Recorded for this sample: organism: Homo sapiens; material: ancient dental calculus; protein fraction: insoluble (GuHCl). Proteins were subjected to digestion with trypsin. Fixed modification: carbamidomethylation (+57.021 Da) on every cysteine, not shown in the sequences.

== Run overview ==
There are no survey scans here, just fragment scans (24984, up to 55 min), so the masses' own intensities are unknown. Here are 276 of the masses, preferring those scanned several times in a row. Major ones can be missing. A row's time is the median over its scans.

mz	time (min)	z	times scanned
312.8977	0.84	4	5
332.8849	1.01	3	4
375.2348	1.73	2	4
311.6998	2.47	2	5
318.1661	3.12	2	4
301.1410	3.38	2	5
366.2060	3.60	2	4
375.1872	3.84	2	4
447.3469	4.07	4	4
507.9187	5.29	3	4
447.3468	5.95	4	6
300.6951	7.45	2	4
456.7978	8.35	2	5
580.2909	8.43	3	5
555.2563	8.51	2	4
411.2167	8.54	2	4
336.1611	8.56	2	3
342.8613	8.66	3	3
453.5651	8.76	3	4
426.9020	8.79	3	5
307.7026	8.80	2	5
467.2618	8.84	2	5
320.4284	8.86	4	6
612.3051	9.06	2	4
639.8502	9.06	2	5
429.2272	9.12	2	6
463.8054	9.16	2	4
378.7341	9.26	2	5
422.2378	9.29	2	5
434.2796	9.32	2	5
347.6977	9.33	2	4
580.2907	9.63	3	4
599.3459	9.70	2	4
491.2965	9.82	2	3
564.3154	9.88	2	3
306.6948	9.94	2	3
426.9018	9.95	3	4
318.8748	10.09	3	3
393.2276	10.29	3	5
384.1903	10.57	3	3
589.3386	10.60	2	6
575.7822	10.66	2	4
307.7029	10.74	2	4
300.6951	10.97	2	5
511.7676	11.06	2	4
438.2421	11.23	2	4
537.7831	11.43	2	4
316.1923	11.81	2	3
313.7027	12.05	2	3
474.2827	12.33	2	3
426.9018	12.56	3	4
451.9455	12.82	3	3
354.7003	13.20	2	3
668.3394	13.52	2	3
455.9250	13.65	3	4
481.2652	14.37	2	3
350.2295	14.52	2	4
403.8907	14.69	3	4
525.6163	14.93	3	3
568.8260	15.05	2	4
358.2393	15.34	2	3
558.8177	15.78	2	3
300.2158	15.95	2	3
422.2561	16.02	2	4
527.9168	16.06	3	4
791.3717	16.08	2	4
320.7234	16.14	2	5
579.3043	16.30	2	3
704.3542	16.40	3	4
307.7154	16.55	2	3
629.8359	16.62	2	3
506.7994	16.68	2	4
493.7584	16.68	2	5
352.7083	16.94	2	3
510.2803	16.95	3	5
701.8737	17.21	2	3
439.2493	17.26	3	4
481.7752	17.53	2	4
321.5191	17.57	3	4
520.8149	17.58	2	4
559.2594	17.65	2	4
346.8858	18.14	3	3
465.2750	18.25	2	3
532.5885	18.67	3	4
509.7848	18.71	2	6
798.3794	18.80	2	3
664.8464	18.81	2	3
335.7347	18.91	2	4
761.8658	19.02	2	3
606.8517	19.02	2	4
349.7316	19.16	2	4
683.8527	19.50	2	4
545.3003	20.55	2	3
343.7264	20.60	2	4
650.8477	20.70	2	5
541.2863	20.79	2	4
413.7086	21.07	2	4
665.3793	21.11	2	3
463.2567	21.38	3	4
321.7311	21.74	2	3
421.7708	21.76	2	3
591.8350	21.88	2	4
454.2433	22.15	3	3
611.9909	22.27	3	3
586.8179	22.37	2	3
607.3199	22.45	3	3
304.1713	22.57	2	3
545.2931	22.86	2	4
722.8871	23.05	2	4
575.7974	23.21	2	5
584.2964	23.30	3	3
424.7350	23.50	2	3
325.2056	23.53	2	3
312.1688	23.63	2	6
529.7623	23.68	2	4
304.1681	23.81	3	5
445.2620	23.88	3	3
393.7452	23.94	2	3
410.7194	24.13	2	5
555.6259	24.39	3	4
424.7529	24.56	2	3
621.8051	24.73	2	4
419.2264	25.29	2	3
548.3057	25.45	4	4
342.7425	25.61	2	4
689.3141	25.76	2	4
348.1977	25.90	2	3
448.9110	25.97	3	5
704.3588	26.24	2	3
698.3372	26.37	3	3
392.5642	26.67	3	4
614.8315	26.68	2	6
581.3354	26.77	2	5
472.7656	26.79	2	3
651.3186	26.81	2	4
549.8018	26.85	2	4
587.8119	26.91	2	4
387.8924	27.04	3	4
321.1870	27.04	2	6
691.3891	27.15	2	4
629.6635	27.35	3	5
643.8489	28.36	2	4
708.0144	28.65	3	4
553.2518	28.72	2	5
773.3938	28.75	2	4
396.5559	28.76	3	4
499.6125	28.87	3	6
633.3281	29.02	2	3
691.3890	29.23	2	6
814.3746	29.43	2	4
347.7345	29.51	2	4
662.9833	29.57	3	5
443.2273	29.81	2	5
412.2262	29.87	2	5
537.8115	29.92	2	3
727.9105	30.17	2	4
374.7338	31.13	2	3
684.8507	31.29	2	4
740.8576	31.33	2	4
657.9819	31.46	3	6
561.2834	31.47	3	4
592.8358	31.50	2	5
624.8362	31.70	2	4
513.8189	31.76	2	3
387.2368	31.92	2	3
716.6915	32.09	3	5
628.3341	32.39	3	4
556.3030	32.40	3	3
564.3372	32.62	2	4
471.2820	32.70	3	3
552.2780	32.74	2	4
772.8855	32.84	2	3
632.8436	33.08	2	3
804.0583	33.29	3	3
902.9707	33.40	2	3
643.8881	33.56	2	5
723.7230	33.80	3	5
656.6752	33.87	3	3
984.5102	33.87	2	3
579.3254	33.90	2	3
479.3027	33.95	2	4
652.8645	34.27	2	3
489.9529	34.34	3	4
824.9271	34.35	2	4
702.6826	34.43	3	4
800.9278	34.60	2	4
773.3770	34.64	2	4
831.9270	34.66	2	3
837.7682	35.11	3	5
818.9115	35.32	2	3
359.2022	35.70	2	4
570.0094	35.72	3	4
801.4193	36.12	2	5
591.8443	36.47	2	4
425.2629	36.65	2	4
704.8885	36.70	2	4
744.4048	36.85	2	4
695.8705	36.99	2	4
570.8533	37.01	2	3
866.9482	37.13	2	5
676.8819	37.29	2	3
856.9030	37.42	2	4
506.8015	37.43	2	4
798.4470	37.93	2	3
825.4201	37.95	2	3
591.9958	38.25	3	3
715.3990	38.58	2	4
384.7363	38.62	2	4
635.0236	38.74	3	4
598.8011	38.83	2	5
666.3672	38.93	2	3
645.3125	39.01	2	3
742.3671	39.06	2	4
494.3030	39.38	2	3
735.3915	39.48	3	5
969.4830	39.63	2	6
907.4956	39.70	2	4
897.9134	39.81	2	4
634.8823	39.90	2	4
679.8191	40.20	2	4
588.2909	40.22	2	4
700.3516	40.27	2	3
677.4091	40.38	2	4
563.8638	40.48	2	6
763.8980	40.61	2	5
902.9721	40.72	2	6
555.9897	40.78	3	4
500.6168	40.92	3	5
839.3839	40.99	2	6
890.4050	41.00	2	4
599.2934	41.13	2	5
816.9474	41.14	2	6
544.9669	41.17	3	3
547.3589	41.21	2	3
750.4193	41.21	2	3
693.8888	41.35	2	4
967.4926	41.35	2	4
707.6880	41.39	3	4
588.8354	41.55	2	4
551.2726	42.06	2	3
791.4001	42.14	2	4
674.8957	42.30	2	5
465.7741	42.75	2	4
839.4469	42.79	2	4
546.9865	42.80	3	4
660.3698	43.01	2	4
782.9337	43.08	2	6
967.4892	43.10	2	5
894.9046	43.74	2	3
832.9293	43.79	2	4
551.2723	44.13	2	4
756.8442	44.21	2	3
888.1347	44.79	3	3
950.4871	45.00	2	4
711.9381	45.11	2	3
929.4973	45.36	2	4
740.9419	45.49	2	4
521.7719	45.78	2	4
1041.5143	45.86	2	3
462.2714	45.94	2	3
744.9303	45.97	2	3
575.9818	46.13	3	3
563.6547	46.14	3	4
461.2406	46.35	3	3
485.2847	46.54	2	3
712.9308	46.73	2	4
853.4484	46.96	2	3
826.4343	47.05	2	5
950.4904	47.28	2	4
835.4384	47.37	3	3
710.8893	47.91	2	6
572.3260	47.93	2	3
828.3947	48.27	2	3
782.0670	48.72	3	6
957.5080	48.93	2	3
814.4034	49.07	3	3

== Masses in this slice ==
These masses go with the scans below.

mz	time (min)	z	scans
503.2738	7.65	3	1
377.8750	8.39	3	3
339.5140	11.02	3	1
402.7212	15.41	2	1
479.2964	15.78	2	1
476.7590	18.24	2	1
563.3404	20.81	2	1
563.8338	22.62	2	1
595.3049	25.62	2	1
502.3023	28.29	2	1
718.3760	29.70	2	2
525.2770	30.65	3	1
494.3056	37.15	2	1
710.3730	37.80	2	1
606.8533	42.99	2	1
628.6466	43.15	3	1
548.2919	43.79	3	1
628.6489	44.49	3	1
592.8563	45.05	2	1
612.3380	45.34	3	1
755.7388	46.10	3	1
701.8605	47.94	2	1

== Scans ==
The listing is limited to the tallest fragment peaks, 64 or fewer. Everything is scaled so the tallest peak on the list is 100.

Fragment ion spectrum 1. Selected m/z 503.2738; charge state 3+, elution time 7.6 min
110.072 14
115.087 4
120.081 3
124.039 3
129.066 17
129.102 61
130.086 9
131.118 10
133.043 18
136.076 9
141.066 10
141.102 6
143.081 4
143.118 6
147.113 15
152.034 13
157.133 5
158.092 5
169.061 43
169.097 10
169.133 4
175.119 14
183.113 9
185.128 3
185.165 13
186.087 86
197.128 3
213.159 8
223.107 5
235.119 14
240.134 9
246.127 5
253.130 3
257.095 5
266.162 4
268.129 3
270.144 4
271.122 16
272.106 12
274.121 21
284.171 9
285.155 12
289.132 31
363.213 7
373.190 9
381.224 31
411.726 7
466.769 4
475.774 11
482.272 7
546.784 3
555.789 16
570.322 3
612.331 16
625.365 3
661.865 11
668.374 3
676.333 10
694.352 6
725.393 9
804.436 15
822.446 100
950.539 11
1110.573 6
Assignments: y1 +K 147.11, y2 +H 284.17, y3 +P 381.22, y4 +T 482.27, y6 +SV 668.37, y7 +G 725.39, y8 +P 822.45, y8++ 411.73, y9 +K 950.54, y9++ 475.77, y10 +C 1110.57, y10++ 555.79, y11++ +L 612.33, y12++ +V 661.87, b2 +GQ 186.09, b3 +V 285.16, y1-H2O 129.10, y1-NH3 130.09, y2-H2O 266.16, y3-H2O 363.21, y8-H2O 804.44, y9-H2O++ 466.77, y10-H2O++ 546.78, b2-NH3 169.06, b3-NH3 268.13, a2 158.09, internal VL-CO 185.17, internal VL 213.16, internal PH 235.12, internal LC-CO 246.13, internal LC 274.12, internal CK 289.13, internal VLC 373.19, imm(H) 110.07, imm(C(cam)) 133.04
Top candidate: GQVLCKPGSVTPHK (confidence 0.99)

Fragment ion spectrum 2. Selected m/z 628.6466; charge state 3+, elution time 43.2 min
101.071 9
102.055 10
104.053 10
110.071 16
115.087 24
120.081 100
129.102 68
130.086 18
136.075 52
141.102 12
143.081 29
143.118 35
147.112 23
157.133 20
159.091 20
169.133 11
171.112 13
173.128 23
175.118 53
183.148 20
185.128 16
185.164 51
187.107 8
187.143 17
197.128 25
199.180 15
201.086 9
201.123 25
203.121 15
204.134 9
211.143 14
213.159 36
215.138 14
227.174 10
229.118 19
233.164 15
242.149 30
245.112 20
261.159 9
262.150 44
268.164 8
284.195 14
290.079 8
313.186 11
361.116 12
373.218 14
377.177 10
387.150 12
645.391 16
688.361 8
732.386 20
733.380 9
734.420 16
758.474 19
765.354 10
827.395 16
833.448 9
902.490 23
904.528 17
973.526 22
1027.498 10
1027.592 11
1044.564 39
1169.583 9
Assignments: y1 +R 175.12, y2 +S 262.15, y3 +D 377.18, y7 827.40, y11 1169.58, y14++ +CEA 765.35, b2 +AA 143.08, b3 +V 242.15, a2 115.09, imm(E) 102.06, imm(H) 110.07
Top candidate: AAVICEAAASIAEHLDSR (confidence 0.99)

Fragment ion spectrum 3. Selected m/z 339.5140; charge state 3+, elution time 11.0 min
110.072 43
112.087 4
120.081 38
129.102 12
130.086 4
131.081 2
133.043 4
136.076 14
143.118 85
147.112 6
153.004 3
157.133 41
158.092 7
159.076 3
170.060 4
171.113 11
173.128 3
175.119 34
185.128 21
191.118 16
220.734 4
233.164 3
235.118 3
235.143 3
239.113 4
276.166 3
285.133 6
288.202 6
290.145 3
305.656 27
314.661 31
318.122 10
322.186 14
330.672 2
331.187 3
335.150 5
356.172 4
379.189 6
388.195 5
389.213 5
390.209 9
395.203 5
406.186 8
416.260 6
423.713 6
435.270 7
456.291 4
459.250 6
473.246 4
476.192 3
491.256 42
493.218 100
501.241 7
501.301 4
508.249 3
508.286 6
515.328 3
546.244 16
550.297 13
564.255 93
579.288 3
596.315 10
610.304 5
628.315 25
Assignments: y1 +R 175.12, y2 +T 276.17, y3 +N 390.21, y4 +T 491.26, y5 +H 628.32, y5++ 314.66, y6++ +F 388.20, y7++ +A 423.71, b2 +GI 171.11, b4 +AF 389.21, y1-NH3 158.09, y4-H2O 473.25, y5-H2O 610.30, y5-H2O++ 305.66, y6-H2O++ 379.19, a2 143.12, internal IA-CO 157.13, internal IA 185.13, internal HT 239.11, internal FH 285.13, internal AFH 356.17, imm(H) 110.07, imm(R-NH3) 112.09, imm(F) 120.08
Top candidate: GIAFHTNTR (confidence 0.99)

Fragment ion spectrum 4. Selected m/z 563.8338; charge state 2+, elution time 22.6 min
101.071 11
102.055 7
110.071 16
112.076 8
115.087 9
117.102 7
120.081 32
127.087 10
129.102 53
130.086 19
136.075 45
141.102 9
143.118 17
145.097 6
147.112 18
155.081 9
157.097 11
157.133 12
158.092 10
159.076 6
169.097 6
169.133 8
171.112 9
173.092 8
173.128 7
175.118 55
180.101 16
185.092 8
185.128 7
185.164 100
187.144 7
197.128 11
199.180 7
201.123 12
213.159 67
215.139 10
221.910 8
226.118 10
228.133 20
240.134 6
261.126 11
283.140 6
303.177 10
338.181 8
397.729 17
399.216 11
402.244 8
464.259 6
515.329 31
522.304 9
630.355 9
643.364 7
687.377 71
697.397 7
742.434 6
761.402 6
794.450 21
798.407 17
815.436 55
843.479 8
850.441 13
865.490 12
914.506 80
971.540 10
Assignments: y1 +R 175.12, y2 +Q 303.18, y3 +V 402.24, y4 +L 515.33, y5 +N[+0.9840] 630.36, y6 +G 687.38, y7 +Q 815.44, y8 +V 914.51, b2 +VI 213.16, y1-NH3 158.09, y7-NH3 798.41, a2 185.16, internal VQ 228.13, imm(Q) 101.07
Top candidate: VIVQGN[+0.9840]LVQR (confidence 0.99)

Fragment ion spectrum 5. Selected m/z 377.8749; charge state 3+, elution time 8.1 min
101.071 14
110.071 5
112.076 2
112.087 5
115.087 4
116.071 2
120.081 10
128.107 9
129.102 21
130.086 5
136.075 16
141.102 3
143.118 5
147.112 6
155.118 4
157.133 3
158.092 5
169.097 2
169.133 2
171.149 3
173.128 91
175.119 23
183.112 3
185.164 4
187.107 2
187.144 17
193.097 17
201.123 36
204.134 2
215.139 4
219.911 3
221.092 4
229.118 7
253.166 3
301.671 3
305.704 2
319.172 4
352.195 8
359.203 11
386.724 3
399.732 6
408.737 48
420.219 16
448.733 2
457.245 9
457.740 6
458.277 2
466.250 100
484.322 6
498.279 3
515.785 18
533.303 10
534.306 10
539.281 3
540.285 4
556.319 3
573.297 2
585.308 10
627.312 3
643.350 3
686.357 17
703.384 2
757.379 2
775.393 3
Assignments: y1 +R 175.12, y3 +PS 359.20, y5++ +SR 301.67, y6 +T 703.38, y6++ 352.20, y7++ +L 408.74, y8++ +D 466.25, y9++ +V 515.79, b2 +TV 201.12, y1-NH3 158.09, y4-NH3 498.28, y5-NH3 585.31, y6-NH3 686.36, y7-H2O++ 399.73, y8-H2O++ 457.25, y8-NH3++ 457.74, b2-H2O 183.11, a2 173.13, internal LT-CO 187.14, internal LT 215.14, internal DL 229.12, imm(R-NH3) 112.09
Top candidate: TVDLTSRPSR (confidence 0.99)

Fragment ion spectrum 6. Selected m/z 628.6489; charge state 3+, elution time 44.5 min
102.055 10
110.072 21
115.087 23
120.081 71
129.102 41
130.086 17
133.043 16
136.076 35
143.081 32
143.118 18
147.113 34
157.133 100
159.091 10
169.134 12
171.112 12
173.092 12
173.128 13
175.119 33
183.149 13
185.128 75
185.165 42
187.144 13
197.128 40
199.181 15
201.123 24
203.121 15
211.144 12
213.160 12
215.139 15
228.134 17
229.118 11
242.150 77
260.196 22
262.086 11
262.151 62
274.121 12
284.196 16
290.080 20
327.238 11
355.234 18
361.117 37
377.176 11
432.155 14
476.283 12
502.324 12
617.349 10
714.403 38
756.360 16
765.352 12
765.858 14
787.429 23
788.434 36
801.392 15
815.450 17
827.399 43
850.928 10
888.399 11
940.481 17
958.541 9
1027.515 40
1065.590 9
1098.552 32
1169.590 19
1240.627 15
Same precursor as scan 2. Recurring here: scan 2's b2, b3, y1, y2, y3, y7, y11 and y14++.
Assignments: y1 +R 175.12, y2 +S 262.15, y3 +D 377.18, y6 +EHL 756.36, y7 +A 827.40, y8 +I 940.48, y9 +S 1027.52, y10 +A 1098.55, y11 +A 1169.59, y12 +A 1240.63, y14++ +CE 765.35, b2 +AA 143.08, b3 +V 242.15, b4 +I 355.23, a2 115.09, a4 327.24, internal AVI 284.20, internal CEA 361.12, internal CEAA 432.16, imm(E) 102.06, imm(H) 110.07, imm(C(cam)) 133.04, y14++ M+1 765.86
Top candidate: AAVICEAAASIAEHLDSR (confidence 0.99)

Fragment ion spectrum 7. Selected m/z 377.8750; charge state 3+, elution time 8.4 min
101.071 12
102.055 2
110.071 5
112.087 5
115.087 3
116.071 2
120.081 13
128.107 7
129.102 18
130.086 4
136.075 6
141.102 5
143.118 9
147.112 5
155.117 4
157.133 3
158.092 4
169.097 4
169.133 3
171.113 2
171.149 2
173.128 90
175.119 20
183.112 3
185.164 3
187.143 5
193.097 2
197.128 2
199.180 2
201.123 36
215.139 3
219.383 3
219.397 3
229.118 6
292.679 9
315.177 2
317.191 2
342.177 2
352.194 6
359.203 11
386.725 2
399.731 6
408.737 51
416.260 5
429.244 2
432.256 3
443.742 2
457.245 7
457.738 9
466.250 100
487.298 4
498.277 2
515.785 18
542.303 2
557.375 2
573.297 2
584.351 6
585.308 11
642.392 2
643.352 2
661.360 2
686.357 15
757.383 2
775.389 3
Same precursor as scan 5 and at about the same time. The peaks in common include that scan's b2, y1, y3, y6++, y7++, y8++ and y9++.
Assignments: y1 +R 175.12, y3 +PS 359.20, y6++ +TSR 352.19, y7++ +L 408.74, y8++ +D 466.25, y9++ +V 515.79, b2 +TV 201.12, y1-NH3 158.09, y3-NH3 342.18, y4-NH3 498.28, y5-NH3 585.31, y6-NH3 686.36, y7-H2O++ 399.73, y8-H2O++ 457.25, y8-NH3++ 457.74, b2-H2O 183.11, a2 173.13, internal LT-CO 187.14, internal LT-H2O 197.13, internal LT 215.14, internal DL 229.12, imm(R-NH3) 112.09
Top candidate: TVDLTSRPSR (confidence 0.99)

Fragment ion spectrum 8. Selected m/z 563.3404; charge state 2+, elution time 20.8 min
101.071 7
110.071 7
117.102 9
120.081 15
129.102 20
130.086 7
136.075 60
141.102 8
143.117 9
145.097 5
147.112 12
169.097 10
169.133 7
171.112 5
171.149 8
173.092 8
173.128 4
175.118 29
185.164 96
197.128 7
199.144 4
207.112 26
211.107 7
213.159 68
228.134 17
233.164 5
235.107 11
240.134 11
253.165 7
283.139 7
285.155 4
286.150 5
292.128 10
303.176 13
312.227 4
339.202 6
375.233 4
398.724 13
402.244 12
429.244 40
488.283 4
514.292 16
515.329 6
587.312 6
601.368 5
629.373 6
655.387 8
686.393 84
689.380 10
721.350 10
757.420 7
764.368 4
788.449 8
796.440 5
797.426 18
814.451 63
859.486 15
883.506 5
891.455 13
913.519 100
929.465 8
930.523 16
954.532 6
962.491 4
Compared with scan 4, the neutral mass is about 0.99 Da lighter. Shared peaks include that scan's b2, y1, y2, y3 and y4. Shifted by that mass: that scan's y5 to 629.37, y6 to 686.39, y7 to 814.45, y8 to 913.52.
Assignments: y1 +R 175.12, y2 +Q 303.18, y3 +V 402.24, y4 +L 515.33, y5 +N 629.37, y6 +G 686.39, y7 +Q 814.45, y8 +V 913.52, b2 +VI 213.16, b3 +V 312.23, y2-NH3 286.15, y7-NH3 797.43, a2 185.16, internal VQ 228.13, internal VQG 285.16, imm(Q) 101.07
Top candidate: VIVQGNLVQR (confidence 0.99)

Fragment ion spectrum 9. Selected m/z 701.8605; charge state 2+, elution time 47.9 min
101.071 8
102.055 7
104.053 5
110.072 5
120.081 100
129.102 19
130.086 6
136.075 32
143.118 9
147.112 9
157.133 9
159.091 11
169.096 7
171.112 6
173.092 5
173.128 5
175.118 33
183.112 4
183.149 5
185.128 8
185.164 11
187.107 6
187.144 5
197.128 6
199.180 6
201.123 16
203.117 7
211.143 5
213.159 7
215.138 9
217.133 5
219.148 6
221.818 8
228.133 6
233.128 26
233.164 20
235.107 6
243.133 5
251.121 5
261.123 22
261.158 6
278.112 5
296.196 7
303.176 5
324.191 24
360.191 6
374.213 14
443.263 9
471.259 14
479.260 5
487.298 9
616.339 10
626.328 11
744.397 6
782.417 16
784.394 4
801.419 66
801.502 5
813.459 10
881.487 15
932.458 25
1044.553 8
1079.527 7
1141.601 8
Assignments: y1 +R 175.12, y2 +Q 303.18, y3 +A 374.21, y4 +I 487.30, y5 +E 616.34, y6 +Q 744.40, y7 +G 801.42, y8 +M 932.46, y9 +F 1079.53, b3 +[-17.0265]-QLV 324.19, b4 +F 471.26, y7-NH3 784.39, a2 197.13, a3 296.20, a4 443.26, internal IA-CO 157.13, internal IA 185.13, internal LV-CO 185.16, internal LV 213.16, internal EI-CO 215.14, internal EI 243.13, imm(Q) 101.07, imm(E) 102.06, imm(M) 104.05, imm(F) 120.08
Top candidate: [-17.0265]-QLVFMGQEIAQR (confidence 0.99)

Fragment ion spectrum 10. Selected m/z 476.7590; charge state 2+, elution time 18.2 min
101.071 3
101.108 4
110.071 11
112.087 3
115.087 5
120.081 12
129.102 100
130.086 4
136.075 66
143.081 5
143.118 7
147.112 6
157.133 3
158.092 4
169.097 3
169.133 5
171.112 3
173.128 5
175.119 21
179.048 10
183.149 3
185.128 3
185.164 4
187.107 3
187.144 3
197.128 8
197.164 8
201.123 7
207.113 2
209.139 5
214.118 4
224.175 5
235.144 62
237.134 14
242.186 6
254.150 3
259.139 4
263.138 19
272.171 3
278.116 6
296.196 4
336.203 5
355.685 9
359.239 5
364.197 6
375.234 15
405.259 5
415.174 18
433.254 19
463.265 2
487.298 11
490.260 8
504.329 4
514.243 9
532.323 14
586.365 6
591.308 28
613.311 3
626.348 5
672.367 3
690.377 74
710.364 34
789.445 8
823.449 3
Assignments: y1 +R 175.12, y3 +VT 375.23, y4 +D 490.26, y5 +T 591.31, y6 +V 690.38, y7 +V 789.45, b2 +YV 263.14, y1-NH3 158.09, y2-NH3 259.14, y6-H2O 672.37, a2 235.14, internal VT-CO 173.13, internal VT 201.12, imm(R-NH3) 112.09, imm(Y) 136.08
Top candidate: YVVTDVTR (confidence 0.99)

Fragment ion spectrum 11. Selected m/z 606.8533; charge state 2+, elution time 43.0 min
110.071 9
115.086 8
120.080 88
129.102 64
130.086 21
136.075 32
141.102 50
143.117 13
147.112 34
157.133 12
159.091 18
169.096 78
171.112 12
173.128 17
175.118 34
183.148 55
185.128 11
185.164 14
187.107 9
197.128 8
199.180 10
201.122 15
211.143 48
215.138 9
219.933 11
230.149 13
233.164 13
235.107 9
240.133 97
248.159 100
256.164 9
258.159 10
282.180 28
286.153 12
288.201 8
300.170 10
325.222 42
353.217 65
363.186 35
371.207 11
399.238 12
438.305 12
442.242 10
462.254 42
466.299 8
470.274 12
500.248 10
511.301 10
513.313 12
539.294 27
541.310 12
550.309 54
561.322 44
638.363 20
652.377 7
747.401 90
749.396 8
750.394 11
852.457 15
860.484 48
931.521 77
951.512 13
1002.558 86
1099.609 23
Assignments: -
Top candidate: unidentified

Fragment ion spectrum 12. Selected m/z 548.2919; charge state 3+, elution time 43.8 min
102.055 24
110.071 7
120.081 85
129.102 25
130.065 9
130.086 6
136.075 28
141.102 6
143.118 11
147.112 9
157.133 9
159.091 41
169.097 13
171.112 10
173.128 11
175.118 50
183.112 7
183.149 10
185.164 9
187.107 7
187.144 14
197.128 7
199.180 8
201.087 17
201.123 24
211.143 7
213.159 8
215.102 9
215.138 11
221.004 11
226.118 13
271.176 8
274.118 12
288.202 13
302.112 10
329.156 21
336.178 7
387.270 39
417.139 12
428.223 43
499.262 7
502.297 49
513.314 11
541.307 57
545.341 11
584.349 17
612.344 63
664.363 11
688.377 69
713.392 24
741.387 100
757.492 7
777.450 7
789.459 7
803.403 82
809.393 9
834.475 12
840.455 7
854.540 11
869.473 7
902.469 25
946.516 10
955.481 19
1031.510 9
Assignments: y1 +R 175.12, y2 +I 288.20, y3 +V 387.27, y4 +D 502.30, y5 +W 688.38, y6 +D 803.40, y7 +V 902.47, y8 +E 1031.51, b3 +RGD 329.16, b4 +V 428.22, b5 +L 541.31, b6 +A 612.34, b7 +E 741.39, b8 +V 840.46, b9 +D 955.48, y2-NH3 271.18, y5-NH3++ 336.18, a5 513.31, a6 584.35, a7 713.39, internal VL-CO 185.16, internal DV-CO 187.11, internal AE 201.09, internal VL 213.16, internal DV 215.10, internal DW-CO 274.12, internal DW 302.11, internal DWD 417.14, imm(E) 102.06, imm(W) 159.09
Top candidate: RGDVLAEVDWDVIR (confidence 0.99)

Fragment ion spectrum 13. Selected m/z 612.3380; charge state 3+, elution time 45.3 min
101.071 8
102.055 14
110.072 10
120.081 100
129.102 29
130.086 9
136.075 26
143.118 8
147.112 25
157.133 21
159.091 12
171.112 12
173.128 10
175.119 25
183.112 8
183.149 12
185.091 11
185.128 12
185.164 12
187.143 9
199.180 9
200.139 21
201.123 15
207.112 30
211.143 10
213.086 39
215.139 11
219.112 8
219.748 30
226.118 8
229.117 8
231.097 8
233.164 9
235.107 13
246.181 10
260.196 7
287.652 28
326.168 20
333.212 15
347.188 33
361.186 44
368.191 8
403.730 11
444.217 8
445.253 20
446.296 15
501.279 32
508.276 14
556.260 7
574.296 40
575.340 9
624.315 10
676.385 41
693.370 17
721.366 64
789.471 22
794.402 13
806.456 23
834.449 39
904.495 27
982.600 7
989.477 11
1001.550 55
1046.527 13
Assignments: y1 +K 147.11, y2 +V 246.18, y3 +S 333.21, y4 +L 446.30, y5 +E 575.34, y6 +T 676.39, y7 +L 789.47, y8 +D 904.50, y9 +P 1001.55, y9++ 501.28, b4 445.25, b5 +E 574.30, b5++ 287.65, b6 +F 721.37, b6++ 361.19, b7 +L 834.45, b9 +PD 1046.53, y1-H2O 129.10, y1-NH3 130.09, y4-NH3++ 215.14, a6 693.37, a7 806.46, internal LS-CO 173.13, internal LS-H2O 183.11, internal PL-CO 183.15, internal PD-CO 185.09, internal LS 201.12, internal PL 211.14, internal PD 213.09, internal DL 229.12, internal TE 231.10, internal LPD 326.17, internal PDLTE 556.26, internal PLHEF 624.32, imm(E) 102.06, imm(H) 110.07, imm(F) 120.08
Top candidate: PPLHEFLPDLTELSVK (confidence 0.99)

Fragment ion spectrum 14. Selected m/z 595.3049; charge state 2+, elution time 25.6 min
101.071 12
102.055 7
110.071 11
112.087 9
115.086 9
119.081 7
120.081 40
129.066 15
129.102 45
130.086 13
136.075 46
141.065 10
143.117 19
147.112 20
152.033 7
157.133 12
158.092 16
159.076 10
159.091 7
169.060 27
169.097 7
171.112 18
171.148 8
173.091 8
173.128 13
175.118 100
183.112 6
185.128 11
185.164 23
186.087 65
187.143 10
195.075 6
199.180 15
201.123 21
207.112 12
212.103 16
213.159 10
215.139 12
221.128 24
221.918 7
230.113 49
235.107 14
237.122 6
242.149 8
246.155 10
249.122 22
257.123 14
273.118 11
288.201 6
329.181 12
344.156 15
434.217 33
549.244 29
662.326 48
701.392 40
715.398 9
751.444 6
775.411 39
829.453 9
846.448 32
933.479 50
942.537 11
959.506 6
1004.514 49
Assignments: y1 +R 175.12, y3 +VC 434.22, y4 +D 549.24, y5 +I 662.33, y6 +L 775.41, y7 +A 846.45, y8 +S 933.48, y9 +A 1004.51, b2 +GQ 186.09, b3 +A 257.12, b4 +S 344.16, b2-NH3 169.06, a2 158.09, internal AS-H2O 141.07, internal AL-CO 157.13, internal AS 159.08, internal AL 185.13, internal ASA-H2O 212.10, internal ASA 230.11, imm(Q) 101.07, imm(R-NH3) 112.09
Top candidate: GQASALIDVCR (confidence 0.99)

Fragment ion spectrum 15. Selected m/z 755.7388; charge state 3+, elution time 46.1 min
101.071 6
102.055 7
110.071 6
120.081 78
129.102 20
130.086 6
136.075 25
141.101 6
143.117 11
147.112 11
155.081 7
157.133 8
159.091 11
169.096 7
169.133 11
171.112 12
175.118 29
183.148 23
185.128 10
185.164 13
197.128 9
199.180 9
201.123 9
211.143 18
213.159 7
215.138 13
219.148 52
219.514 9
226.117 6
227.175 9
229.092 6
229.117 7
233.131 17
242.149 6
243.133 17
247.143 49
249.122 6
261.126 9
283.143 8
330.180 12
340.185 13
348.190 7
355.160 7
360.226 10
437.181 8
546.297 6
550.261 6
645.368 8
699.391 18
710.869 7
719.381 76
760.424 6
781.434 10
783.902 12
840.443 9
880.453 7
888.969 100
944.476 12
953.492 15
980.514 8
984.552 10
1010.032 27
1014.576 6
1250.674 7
Assignments: -
Top candidate: unassigned

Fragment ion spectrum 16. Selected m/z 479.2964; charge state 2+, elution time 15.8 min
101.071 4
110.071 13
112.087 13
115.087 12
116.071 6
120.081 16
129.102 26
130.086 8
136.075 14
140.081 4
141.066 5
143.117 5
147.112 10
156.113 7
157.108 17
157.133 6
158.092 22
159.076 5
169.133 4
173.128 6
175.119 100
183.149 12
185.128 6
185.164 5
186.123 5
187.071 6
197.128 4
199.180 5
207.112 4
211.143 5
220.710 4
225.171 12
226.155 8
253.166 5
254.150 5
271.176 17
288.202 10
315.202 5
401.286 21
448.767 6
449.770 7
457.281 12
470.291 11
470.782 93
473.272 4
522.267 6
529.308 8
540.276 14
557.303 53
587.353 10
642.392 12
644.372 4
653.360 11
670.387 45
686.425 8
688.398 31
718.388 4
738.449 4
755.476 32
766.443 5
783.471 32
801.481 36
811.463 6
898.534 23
Assignments: y1 +R 175.12, y2 +L 288.20, y3 +I 401.29, y5 +GE 587.35, y6 +T 688.40, y7 +L 801.48, b5 557.30, b6 +I 670.39, b7 +L 783.47, y1-H2O 157.11, y1-NH3 158.09, y2-NH3 271.18, b2-NH3 253.17, b5-NH3 540.28, b6-NH3 653.36, b7-NH3 766.44, a5 529.31, a6 642.39, a7 755.48, precursor-H2O++ 470.29, precursor-NH3++ 470.78, internal TG-H2O 141.07, internal TG 159.08, internal GE 187.07, imm(R-NH3) 112.09
Top candidate: RLTGEILR (confidence 0.99)

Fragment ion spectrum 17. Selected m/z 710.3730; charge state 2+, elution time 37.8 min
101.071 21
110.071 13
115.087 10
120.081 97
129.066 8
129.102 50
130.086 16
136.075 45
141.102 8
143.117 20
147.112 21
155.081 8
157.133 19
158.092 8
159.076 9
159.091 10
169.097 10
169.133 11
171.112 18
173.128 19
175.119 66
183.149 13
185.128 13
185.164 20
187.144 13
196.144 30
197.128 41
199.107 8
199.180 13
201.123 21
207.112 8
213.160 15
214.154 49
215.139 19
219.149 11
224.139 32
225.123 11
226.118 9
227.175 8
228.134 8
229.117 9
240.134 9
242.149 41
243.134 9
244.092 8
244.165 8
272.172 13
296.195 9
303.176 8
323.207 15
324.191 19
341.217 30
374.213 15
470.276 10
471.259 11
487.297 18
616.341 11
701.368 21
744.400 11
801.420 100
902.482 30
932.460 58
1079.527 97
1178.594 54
Relative to scan 9, the neutral mass is about 17.03 Da heavier. The peaks in common include scan 9's y2, y3, y4, y5, y6, y7, y8 and y9. Shifted by that mass: that scan's b3 to 341.22.
Assignments: y1 +R 175.12, y2 +Q 303.18, y3 +A 374.21, y4 +I 487.30, y5 +E 616.34, y6 +Q 744.40, y7 +G 801.42, y8 +M 932.46, y9 +F 1079.53, y10 +V 1178.59, b2 +QL 242.15, b3 +V 341.22, y1-NH3 158.09, b2-H2O 224.14, b2-NH3 225.12, b3-H2O 323.21, b3-NH3 324.19, b4-H2O 470.28, b4-NH3 471.26, a1 101.07, a2 214.15, precursor-H2O++ 701.37, internal IA-CO 157.13, internal IA 185.13, internal LV-CO 185.16, internal LV 213.16, internal EI-CO 215.14, internal EI 243.13, imm(F) 120.08
Top candidate: QLVFMGQEIAQR (confidence 0.99)

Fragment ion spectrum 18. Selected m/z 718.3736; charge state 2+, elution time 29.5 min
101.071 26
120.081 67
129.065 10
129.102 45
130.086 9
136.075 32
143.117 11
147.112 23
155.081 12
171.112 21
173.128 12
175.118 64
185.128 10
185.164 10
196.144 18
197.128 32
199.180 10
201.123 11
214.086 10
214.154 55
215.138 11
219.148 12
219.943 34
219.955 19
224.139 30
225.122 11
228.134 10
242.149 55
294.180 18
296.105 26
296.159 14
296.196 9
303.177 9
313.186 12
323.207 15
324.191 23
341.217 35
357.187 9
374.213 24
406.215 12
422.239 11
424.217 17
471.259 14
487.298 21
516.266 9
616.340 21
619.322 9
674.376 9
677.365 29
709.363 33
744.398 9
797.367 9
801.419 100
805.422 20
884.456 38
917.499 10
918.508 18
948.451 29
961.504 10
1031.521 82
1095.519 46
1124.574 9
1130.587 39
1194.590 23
Against scan 17, this peptide measures about 16.00 Da heavier. Recurring here: that scan's b3, y1, y2, y3, y4, y5, y6 and y7. Shifted by that mass: scan 17's y8 to 948.45, y9 to 1095.52, y10 to 1194.59.
Assignments: y1 +R 175.12, y2 +Q 303.18, y3 +A 374.21, y4 +I 487.30, y5 +E 616.34, y6 +Q 744.40, y7 +G 801.42, y8 +M[+15.9949] 948.45, y9 +F 1095.52, y10 +V 1194.59, b2 +QL 242.15, b3 +V 341.22, y3-NH3 357.19, y8-CH4SO 884.46, y9-CH4SO 1031.52, y10-CH4SO 1130.59, b2-H2O 224.14, b2-NH3 225.12, b3-H2O 323.21, b3-NH3 324.19, b4-NH3 471.26, a1 101.07, a2 214.15, precursor-H2O++ 709.36, internal IA 185.13, internal IAQ 313.19, imm(F) 120.08
Top candidate: QLVFM[+15.9949]GQEIAQR (confidence 0.99)

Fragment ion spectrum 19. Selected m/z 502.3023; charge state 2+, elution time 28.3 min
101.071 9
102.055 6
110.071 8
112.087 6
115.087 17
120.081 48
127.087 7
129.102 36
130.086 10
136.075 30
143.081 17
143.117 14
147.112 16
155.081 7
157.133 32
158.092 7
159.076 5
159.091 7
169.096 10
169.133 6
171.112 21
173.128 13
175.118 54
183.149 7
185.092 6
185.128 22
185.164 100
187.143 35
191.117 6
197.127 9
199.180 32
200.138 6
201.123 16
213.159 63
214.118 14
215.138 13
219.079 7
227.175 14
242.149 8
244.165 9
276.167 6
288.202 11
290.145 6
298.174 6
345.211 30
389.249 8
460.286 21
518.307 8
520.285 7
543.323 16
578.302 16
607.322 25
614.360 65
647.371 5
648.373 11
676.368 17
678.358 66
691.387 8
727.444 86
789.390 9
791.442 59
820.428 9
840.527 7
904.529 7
Assignments: y1 +R 175.12, y2 +T 276.17, y3 +L 389.25, y4 +A 460.29, y5 +M[+15.9949] 607.32, y6 +A 678.36, y7 +I 791.44, y8 +L 904.53, b2 +VL 213.16, y1-NH3 158.09, y5-CH4SO 543.32, y6-CH4SO 614.36, y7-CH4SO 727.44, y8-CH4SO 840.53, a2 185.16, imm(R-NH3) 112.09
Top candidate: VLIAM[+15.9949]ALTR (confidence 0.99)

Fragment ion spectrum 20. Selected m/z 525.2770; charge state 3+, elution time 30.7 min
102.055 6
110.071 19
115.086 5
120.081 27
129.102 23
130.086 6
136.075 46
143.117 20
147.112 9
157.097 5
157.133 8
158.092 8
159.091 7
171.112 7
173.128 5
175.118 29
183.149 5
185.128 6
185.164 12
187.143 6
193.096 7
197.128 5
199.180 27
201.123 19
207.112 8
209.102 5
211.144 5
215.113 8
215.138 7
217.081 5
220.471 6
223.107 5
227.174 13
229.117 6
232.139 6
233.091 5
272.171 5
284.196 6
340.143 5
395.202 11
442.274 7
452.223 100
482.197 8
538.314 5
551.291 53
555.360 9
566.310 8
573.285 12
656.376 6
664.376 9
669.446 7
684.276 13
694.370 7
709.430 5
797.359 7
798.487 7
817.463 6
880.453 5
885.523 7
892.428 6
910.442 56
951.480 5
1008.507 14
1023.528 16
Assignments: y1 +R 175.12, y2 +G 232.14, y3 +Y 395.20, y4 +G 452.22, y5 +V 551.29, y6 +I 664.38, y8 +TD 880.45, y9 +A 951.48, y10 +G 1008.51, y11++ +H 573.29, b2 +LL 227.17, b5 +MAH 566.31, b7 +GA 694.37, b9 +TD 910.44, b10 +I 1023.53, y1-NH3 158.09, y2-NH3 215.11, b9-H2O 892.43, a2 199.18, a5 538.31, internal VG-CO 129.10, internal VG 157.10, internal DI-CO 201.12, internal AH 209.10, internal TD 217.08, internal DI 229.12, internal MAH 340.14, imm(H) 110.07, imm(Y) 136.08
Top candidate: LLMAHGATDIVGYGR (confidence 0.99)

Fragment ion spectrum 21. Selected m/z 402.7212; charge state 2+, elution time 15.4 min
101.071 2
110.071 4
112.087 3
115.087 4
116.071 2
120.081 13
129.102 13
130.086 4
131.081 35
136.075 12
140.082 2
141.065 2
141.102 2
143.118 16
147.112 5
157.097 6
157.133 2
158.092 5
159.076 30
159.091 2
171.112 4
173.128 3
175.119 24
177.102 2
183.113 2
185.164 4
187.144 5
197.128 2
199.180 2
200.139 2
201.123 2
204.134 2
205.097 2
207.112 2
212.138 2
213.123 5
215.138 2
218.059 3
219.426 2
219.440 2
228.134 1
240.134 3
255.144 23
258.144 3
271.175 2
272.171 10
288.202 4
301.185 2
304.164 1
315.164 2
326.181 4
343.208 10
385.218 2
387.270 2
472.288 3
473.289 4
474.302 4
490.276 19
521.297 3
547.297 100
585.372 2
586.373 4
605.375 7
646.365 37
Assignments: y1 +R 175.12, y2 +P 272.17, y3 +A 343.21, y4 +F 490.28, y5 +G 547.30, y6 +V 646.37, b2 +SA 159.08, b3 +V 258.14, b4 +G 315.16, y1-NH3 158.09, y2-NH3 255.14, y3-NH3 326.18, b2-H2O 141.07, b3-H2O 240.13, a2 131.08, internal VG-CO 129.10, internal AV-CO 143.12, internal VG 157.10, internal AV 171.11, internal GF-CO 177.10, internal GF 205.10, internal AVG 228.13, internal VGF 304.16, imm(R-NH3) 112.09, imm(F) 120.08
Top candidate: SAVGFAPR (confidence 0.95)

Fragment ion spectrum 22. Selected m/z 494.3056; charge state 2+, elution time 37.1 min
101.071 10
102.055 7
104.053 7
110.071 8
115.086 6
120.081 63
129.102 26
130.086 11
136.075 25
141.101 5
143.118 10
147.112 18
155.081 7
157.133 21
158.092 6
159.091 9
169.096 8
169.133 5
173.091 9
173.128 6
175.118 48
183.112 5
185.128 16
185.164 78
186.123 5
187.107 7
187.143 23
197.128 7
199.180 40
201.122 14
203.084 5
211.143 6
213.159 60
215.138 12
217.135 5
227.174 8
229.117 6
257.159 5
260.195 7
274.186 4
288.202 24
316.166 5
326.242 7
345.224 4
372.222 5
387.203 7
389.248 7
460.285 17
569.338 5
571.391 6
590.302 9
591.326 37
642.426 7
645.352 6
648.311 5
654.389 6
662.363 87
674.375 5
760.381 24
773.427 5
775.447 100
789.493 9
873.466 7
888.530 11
Compared with scan 19, the neutral mass is about 15.99 Da lighter. Shared peaks include that scan's b2, y1, y3 and y4. Shifted by that mass: scan 19's y5 to 591.33, y6 to 662.36, y7 to 775.45, y8 to 888.53.
Assignments: y1 +R 175.12, y3 +LT 389.25, y4 +A 460.29, y5 +M 591.33, y6 +A 662.36, y7 +I 775.45, y8 +L 888.53, b2 +VL 213.16, b3 +I 326.24, y1-NH3 158.09, y3-NH3 372.22, a2 185.16, internal IA-CO 157.13, internal IA 185.13, internal LT-CO 187.14, internal LT-H2O 197.13, internal LI-CO 199.18, internal AM 203.08, internal LT 215.14, internal LI 227.17, internal IAM 316.17, internal IAMA 387.20, imm(M) 104.05
Top candidate: VLIAMALTR (confidence 0.99)

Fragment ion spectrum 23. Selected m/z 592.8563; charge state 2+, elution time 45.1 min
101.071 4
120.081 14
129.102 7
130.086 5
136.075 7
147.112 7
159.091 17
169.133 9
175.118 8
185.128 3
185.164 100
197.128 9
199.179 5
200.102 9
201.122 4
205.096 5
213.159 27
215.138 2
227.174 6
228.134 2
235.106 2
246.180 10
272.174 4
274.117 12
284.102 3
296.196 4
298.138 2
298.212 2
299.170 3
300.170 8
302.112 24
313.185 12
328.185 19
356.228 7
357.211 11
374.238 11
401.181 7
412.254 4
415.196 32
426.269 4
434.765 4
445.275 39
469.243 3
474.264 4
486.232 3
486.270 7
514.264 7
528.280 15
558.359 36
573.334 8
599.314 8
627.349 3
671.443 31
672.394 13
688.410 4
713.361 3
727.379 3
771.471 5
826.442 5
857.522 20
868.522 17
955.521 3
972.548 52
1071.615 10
Assignments: y1 +K 147.11, y2 +V 246.18, y3 +Q 374.24, y4 +A 445.28, y5 +I 558.36, y6 +L 671.44, y7 +W 857.52, y8 +D 972.55, y9 +V 1071.62, b2 +IV 213.16, b3 +D 328.19, b4 +W 514.26, b5 +L 627.35, y1-H2O 129.10, y1-NH3 130.09, y3-H2O 356.23, y3-NH3 357.21, y8-NH3 955.52, a2 185.16, a4 486.27, internal IA 185.13, internal LI-CO 199.18, internal AQ 200.10, internal LI 227.17, internal QV 228.13, internal WL-CO 272.17, internal DW-CO 274.12, internal LIA 298.21, internal AQV 299.17, internal WL 300.17, internal DW 302.11, internal IAQ 313.19, internal VDW 401.18, internal IAQV 412.25, internal DWL 415.20, internal LIAQ 426.27, internal DWLI 528.28, imm(Q) 101.07, imm(W) 159.09
Top candidate: IVDWLIAQVK (confidence 0.99)

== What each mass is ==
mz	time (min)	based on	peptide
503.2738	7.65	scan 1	GQVLCKPGSVTPHK
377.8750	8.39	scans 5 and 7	TVDLTSRPSR
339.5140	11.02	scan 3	GIAFHTNTR
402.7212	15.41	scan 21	SAVGFAPR
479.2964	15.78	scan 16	RLTGEILR
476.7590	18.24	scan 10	YVVTDVTR
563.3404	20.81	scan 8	VIVQGNLVQR
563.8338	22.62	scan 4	VIVQGN[+0.9840]LVQR
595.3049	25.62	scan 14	GQASALIDVCR
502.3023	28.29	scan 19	VLIAM[+15.9949]ALTR
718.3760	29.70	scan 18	QLVFM[+15.9949]GQEIAQR
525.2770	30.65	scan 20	LLMAHGATDIVGYGR
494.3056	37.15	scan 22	VLIAMALTR
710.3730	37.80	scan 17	QLVFMGQEIAQR
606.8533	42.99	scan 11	unlabelled
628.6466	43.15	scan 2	AAVICEAAASIAEHLDSR
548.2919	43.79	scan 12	RGDVLAEVDWDVIR
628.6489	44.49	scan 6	AAVICEAAASIAEHLDSR
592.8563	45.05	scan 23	IVDWLIAQVK
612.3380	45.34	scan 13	PPLHEFLPDLTELSVK
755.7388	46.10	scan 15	unlabelled
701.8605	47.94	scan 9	[-17.0265]-QLVFMGQEIAQR